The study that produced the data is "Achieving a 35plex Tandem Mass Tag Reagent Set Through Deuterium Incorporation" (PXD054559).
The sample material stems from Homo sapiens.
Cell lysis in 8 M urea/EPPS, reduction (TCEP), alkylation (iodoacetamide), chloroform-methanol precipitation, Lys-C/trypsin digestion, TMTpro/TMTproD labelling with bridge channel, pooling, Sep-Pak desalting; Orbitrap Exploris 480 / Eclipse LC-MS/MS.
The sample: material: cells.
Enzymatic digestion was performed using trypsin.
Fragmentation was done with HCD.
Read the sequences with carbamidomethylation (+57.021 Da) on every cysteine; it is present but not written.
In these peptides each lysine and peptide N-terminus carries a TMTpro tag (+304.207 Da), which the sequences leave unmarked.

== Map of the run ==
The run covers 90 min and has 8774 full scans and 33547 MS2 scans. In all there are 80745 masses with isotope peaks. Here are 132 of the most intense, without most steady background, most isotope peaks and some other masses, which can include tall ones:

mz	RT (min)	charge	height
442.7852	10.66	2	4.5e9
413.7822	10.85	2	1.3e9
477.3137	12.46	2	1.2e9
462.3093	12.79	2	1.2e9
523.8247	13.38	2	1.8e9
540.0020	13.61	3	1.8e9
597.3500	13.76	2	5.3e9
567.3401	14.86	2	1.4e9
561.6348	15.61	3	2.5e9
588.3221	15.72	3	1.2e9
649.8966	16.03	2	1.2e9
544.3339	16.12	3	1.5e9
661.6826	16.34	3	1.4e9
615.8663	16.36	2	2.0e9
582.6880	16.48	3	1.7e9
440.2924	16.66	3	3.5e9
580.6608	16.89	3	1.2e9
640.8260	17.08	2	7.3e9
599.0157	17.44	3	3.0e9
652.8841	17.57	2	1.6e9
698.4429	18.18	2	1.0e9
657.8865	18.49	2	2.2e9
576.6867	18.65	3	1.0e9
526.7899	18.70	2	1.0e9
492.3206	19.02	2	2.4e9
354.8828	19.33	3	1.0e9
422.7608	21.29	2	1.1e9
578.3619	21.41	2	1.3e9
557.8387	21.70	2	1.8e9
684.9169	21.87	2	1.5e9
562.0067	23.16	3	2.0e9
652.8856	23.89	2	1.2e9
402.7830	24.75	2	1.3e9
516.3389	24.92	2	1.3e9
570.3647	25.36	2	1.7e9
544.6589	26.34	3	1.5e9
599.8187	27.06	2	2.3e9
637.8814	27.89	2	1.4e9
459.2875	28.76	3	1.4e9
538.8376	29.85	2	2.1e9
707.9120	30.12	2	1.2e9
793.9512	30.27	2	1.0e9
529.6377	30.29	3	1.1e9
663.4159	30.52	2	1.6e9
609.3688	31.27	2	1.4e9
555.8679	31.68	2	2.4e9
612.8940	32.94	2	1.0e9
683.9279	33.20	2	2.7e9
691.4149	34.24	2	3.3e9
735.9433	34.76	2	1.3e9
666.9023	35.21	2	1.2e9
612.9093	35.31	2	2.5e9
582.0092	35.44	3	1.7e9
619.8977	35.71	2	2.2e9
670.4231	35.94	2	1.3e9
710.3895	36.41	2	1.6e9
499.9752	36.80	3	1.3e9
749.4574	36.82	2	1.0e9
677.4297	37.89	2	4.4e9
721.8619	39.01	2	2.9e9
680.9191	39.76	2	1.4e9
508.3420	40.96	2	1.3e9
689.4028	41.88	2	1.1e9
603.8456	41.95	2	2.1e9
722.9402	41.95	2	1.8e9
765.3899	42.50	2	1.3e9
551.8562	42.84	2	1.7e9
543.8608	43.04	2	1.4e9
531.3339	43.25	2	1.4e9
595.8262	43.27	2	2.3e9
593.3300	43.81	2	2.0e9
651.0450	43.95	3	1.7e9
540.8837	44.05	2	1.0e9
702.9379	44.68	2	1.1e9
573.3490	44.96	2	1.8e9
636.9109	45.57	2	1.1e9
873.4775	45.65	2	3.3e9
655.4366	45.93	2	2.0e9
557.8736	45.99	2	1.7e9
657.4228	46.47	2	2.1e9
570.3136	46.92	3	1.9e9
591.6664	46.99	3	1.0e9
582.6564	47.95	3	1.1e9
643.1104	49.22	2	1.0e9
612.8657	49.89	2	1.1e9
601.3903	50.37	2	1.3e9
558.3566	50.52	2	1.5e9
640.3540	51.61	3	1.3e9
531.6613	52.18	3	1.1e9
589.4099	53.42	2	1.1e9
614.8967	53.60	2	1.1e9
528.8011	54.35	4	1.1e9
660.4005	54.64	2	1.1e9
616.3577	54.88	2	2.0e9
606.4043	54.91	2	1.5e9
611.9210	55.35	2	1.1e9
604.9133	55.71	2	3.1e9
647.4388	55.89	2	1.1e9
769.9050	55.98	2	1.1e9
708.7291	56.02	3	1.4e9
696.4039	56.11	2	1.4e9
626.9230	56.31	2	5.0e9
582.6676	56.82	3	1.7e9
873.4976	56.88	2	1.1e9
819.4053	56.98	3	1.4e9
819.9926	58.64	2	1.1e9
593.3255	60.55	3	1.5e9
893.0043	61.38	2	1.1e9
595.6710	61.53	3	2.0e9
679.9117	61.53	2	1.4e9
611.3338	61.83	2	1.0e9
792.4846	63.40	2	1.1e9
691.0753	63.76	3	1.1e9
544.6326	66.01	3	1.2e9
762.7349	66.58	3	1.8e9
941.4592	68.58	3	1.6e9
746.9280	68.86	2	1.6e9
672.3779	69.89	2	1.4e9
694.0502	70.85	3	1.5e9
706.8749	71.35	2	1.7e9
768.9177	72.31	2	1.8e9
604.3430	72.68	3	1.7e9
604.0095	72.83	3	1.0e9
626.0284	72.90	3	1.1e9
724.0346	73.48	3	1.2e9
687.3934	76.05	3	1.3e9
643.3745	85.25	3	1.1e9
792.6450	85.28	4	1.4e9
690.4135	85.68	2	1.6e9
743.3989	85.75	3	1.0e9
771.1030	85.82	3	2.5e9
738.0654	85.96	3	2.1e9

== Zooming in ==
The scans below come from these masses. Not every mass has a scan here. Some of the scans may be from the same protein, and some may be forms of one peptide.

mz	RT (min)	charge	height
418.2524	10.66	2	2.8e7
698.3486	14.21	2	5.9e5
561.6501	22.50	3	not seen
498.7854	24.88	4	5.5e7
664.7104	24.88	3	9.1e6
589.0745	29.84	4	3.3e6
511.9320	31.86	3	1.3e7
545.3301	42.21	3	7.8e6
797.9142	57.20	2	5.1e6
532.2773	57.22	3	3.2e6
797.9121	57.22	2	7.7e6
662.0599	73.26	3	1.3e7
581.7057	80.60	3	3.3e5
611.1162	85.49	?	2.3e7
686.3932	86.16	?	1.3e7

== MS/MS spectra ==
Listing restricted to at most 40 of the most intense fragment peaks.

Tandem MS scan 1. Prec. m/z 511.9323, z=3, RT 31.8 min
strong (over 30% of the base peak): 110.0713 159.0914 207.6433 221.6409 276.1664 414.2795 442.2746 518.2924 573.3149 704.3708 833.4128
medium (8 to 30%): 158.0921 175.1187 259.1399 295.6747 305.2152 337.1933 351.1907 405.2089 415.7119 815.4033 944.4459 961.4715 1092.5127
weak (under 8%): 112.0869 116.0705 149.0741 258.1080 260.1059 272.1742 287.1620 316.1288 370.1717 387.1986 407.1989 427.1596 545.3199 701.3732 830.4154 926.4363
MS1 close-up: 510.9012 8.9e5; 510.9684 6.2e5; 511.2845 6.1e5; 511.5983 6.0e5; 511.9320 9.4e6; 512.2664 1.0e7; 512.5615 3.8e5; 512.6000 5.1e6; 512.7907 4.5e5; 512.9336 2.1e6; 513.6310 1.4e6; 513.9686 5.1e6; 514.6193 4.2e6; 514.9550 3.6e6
Peak identities: y1 at 175.1187; y2 at 276.1664; y3 at 405.2089; y4 at 518.2924; y5 at 704.3708; y6 at 833.4128; y7 at 961.4715; y8 at 1092.5127; b1 at 442.2746; b1²⁺ at 221.6409; b2 at 573.3149; b2²⁺ at 287.1620; b3 at 701.3732; b3²⁺ at 351.1907; b4 at 830.4154; b4²⁺ at 415.7119; y1-NH3 at 158.0921; y2-NH3 at 259.1399; y3-H2O at 387.1986; y6-H2O at 815.4033; y7-NH3 at 944.4459; b4-NH3²⁺ at 407.1989; a1 at 414.2795; a2 at 545.3199; int(QE) at 258.1080; int(MQ) at 260.1059; int(EW) at 316.1288; Imm-H at 110.0713; Imm-R-NH3 at 112.0869; Imm-W at 159.0914; tag ion at 305.2152
Putative IDs:
  HMQEWLETR 99%
Protein: Acylphosphatase-1 (ACYP1, P07311)

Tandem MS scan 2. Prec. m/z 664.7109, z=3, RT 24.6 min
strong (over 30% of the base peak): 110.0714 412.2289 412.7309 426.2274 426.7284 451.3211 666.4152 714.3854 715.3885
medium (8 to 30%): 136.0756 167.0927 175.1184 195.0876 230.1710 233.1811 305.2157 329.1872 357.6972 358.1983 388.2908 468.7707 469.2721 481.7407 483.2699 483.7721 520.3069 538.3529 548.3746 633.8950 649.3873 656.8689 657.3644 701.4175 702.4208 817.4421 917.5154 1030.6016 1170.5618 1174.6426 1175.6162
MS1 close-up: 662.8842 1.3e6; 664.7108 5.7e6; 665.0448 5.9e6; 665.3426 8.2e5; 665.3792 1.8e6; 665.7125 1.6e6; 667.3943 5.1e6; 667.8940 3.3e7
Peak identities: y1 at 451.3211; y2 at 538.3529; y3 at 701.4175; b2 at 520.3069; b3 at 657.3644; b3²⁺ at 329.1872; b4 at 714.3854; b4²⁺ at 357.6972; b5²⁺ at 426.2274; Imm-H at 110.0714; Imm-Y at 136.0756; tag ion at 305.2157
Putative IDs:
  TNHGHILVDYSK 99%
Protein: Glucose-6-phosphate isomerase (GPI, P06744)

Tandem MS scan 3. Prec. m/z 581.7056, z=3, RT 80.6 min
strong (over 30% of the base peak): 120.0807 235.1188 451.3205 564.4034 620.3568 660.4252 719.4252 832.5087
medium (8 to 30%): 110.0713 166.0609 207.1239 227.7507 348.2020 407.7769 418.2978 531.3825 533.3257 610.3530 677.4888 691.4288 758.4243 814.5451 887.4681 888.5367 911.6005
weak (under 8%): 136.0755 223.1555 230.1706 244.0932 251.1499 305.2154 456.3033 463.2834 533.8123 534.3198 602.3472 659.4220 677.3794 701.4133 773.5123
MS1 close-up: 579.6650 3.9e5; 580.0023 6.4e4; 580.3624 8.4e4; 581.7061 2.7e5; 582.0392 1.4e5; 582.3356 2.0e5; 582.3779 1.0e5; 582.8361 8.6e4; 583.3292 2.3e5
Peak identities: y1 at 451.3205; y2 at 564.4034; y3 at 677.4888; y4 at 814.5451; y4²⁺ at 407.7769; y5 at 911.6005; y5²⁺ at 456.3033; b1 at 418.2978; b2 at 533.3257; b3 at 620.3568; b4 at 719.4252; b5 at 832.5087; b7²⁺ at 533.8123; b3-H2O at 602.3472; b4-H2O at 701.4133; a4 at 691.4288; int(PH-CO) at 207.1239; int(HI-CO) at 223.1555; int(PH) at 235.1188; int(HI) at 251.1499; int(IPH) at 348.2020; Imm-H at 110.0713; tag ion at 305.2154
Putative IDs:
  IDSVIPHILK 99%
Protein: Nuclear receptor subfamily 2 group C member 1 (NR2C1, P13056)

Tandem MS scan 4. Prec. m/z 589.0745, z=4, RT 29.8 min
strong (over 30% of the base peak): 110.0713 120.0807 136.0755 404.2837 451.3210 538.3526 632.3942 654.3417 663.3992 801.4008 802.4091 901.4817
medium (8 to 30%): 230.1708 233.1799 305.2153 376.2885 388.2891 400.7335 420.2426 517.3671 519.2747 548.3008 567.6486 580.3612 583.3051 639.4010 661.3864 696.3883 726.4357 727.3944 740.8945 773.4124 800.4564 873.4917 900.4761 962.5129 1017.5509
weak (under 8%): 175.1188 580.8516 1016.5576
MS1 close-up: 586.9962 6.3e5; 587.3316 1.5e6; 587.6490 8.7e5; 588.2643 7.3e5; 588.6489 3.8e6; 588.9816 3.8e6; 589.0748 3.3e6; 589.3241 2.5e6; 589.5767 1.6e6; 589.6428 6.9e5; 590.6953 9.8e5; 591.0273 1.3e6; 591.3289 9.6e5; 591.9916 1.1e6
Peak identities: y1 at 451.3210; y2 at 538.3526; y3 at 639.4010; y4 at 726.4357; y9²⁺ at 696.3883; b1 at 404.2837; b2 at 517.3671; b3 at 632.3942; b6 at 962.5129; b10²⁺ at 740.8945; y11-NH3²⁺ at 802.4091; a1 at 376.2885; Imm-H at 110.0713; Imm-F at 120.0807; tag ion at 305.2153
Putative IDs:
  VIDTNDHRPQFSTSK 99%
Protein: Protocadherin Fat 1 (FAT1, Q14517)

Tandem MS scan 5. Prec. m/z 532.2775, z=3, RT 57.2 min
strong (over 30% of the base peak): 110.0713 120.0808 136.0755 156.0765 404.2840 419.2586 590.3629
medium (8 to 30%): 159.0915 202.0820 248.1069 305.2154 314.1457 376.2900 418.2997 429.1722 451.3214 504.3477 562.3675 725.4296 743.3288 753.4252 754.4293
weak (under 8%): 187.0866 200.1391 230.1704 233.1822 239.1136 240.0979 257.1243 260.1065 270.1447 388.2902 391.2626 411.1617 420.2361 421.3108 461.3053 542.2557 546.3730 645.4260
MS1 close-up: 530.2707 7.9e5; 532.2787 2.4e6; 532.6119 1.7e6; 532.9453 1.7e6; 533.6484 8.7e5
Peak identities: y1 at 156.0765; y2 at 257.1243; y3 at 314.1457; y4 at 429.1722; y5 at 542.2557; y7 at 743.3288; b1 at 404.2840; b2 at 590.3629; b3 at 753.4252; y2-H2O at 239.1136; y4-H2O at 411.1617; a1 at 376.2900; a2 at 562.3675; a3 at 725.4296; int(SN) at 202.0820; Imm-H at 110.0713; Imm-Y at 136.0755; Imm-W at 159.0915; tag ion at 305.2154
Putative IDs:
  VWYVSNIDGTH 99%
Protein: Glucose-6-phosphate isomerase (GPI, P06744)

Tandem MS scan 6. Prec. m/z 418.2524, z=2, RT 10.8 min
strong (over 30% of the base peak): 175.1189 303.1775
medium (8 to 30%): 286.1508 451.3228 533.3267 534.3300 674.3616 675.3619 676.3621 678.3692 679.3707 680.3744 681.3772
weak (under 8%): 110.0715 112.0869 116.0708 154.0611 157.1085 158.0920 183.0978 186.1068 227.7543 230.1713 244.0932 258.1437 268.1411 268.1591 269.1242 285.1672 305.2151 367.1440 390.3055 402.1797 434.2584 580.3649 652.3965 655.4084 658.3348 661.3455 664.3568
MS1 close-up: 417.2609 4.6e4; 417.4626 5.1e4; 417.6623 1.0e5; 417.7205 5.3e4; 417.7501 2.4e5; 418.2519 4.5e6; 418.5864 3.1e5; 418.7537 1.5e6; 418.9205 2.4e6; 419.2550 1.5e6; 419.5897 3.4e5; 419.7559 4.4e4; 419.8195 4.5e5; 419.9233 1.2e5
Peak identities: no ion series assigned
Putative IDs: unidentified

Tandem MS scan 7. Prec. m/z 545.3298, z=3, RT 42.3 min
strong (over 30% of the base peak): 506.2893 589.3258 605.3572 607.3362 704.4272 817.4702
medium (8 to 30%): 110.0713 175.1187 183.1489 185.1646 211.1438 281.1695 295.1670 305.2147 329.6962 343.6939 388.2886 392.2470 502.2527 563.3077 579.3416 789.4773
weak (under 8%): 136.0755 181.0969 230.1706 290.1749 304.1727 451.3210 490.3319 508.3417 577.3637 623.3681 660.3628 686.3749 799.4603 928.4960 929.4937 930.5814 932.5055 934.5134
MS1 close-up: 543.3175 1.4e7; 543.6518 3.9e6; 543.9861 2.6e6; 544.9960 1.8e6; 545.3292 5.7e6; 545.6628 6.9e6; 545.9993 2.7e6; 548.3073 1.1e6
Peak identities: no ion series assigned
Putative IDs: no confident match

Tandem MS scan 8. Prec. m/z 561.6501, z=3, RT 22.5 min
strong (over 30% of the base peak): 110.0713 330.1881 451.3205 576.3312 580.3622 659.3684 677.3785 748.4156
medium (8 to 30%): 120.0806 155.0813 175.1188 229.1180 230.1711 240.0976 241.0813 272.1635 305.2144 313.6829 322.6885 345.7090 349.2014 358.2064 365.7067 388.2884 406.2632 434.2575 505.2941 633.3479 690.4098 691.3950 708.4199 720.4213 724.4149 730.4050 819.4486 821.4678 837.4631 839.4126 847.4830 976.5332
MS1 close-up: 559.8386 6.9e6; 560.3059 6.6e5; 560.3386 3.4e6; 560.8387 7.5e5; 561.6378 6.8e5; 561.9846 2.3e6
Peak identities: y1 at 451.3205; y4 at 724.4149; y5 at 821.4678; b1 at 406.2632; b2²⁺ at 272.1635; b3²⁺ at 322.6885; b4²⁺ at 358.2064; b3-H2O²⁺ at 313.6829; b4-H2O²⁺ at 349.2014; Imm-H at 110.0713; Imm-F at 120.0806; tag ion at 305.2144
Putative IDs:
  THTAFPGTDK 99%
Protein: Zinc finger protein 503 (ZNF503, Q96F45)
Likely interfering peptide: EAATAVEQEK [z=3] - b2 at 505.2941; b3 at 576.3312; y2 at 580.3622; b4 at 677.3785; y3 at 708.4199; b5 at 748.4156; y4 at 837.4631; b6 at 847.4830; b7 at 976.5332

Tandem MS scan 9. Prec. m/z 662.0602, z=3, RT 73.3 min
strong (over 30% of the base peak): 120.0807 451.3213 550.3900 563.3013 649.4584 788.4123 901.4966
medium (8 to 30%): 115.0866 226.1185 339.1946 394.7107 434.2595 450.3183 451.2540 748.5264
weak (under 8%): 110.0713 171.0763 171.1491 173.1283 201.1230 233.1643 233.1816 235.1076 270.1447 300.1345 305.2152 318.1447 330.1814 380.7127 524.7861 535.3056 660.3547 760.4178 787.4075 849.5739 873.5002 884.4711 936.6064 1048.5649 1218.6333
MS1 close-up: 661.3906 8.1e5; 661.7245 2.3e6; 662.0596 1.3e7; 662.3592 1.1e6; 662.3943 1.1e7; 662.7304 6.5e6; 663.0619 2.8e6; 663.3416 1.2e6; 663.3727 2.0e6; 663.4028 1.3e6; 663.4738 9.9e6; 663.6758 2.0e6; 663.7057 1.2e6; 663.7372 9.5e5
Peak identities: y1 at 451.3213; y2 at 550.3900; y3 at 649.4584; y4 at 748.5264; y5 at 849.5739; y6 at 936.6064; b1 at 434.2595; b2 at 563.3013; b3 at 660.3547; b4 at 788.4123; b5 at 901.4966; b6 at 1048.5649; b5-NH3 at 884.4711; b8-H2O at 1218.6333; a2 at 535.3056; a4 at 760.4178; a5 at 873.5002; int(TV-CO) at 173.1283; int(TV) at 201.1230; int(PQ) at 226.1185; int(FS) at 235.1076; Imm-F at 120.0807; tag ion at 305.2152
Putative IDs:
  EEPQLFSTVVVK 99%
Protein: Protocadherin Fat 1 (FAT1, Q14517)

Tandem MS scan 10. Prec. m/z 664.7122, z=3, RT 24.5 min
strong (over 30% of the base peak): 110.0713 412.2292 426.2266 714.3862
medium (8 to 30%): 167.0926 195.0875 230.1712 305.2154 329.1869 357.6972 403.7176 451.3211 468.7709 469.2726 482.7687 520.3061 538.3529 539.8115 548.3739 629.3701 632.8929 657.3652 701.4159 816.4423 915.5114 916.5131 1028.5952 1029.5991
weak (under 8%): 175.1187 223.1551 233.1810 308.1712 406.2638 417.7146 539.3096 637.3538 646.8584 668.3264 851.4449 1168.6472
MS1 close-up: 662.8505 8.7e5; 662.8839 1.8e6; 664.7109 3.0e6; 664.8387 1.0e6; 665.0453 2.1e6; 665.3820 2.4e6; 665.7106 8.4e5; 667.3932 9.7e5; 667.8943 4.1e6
Same precursor as scan 2 and at about the same time. Shared peaks include scan 2's b3, b3²⁺, b4, b4²⁺, b5²⁺, y1, y2 and y3.
Peak identities: y1 at 451.3211; y2 at 538.3529; y3 at 701.4159; y4 at 816.4423; y5 at 915.5114; y6 at 1028.5952; b1 at 406.2638; b2 at 520.3061; b3 at 657.3652; b3²⁺ at 329.1869; b4 at 714.3862; b4²⁺ at 357.6972; b5 at 851.4449; b5²⁺ at 426.2266; b6²⁺ at 482.7687; b7²⁺ at 539.3096; b5-NH3²⁺ at 417.7146; b9-H2O²⁺ at 637.3538; a3 at 629.3701; int(HG-CO) at 167.0926; int(HG) at 195.0875; int(GHI) at 308.1712; Imm-H at 110.0713; tag ion at 305.2154; b7²⁺+i at 539.8115; y6+i at 1029.5991
Putative IDs:
  TNHGHILVDYSK 99%
Protein: Glucose-6-phosphate isomerase (GPI, P06744)

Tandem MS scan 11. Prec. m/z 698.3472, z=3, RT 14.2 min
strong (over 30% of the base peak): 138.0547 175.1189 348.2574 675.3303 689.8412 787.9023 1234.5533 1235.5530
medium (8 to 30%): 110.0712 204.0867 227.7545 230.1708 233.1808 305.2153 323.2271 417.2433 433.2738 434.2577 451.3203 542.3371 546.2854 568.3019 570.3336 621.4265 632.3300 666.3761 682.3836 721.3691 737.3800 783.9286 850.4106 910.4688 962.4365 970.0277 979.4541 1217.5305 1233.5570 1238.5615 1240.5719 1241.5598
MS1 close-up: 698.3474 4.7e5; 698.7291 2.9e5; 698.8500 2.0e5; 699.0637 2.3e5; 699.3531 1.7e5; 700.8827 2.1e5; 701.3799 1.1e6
Peak identities: no ion series assigned
Putative IDs: unidentified

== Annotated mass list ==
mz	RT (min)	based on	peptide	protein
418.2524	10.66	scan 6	unassigned	-
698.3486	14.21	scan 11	unassigned	-
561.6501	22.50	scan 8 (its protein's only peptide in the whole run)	THTAFPGTDK	ZNF503 (rests on one peptide)
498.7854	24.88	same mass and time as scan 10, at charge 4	TNHGHILVDYSK	GPI
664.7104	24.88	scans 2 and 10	TNHGHILVDYSK	GPI
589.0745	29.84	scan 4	VIDTNDHRPQFSTSK	FAT1
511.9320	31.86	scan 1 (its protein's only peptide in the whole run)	HMQEWLETR	ACYP1 (rests on one peptide)
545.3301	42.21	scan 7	unassigned	-
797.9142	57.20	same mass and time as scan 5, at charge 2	VWYVSNIDGTH	GPI
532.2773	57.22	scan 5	VWYVSNIDGTH	GPI
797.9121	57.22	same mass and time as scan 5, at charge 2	VWYVSNIDGTH	GPI
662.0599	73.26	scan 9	EEPQLFSTVVVK	FAT1
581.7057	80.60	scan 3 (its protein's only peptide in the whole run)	IDSVIPHILK	NR2C1 (rests on one peptide)
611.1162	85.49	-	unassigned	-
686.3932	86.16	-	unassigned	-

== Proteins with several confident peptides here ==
- Scans 2, 5 and 10: 2 peptides of Glucose-6-phosphate isomerase (GPI, P06744). These scans cover residues 46-57 and 181-191 of its 558 residues.
- Scans 4 and 9: 2 peptides of Protocadherin Fat 1 (FAT1, Q14517). These scans cover residues 903-914 and 1446-1460 of its 4588 residues.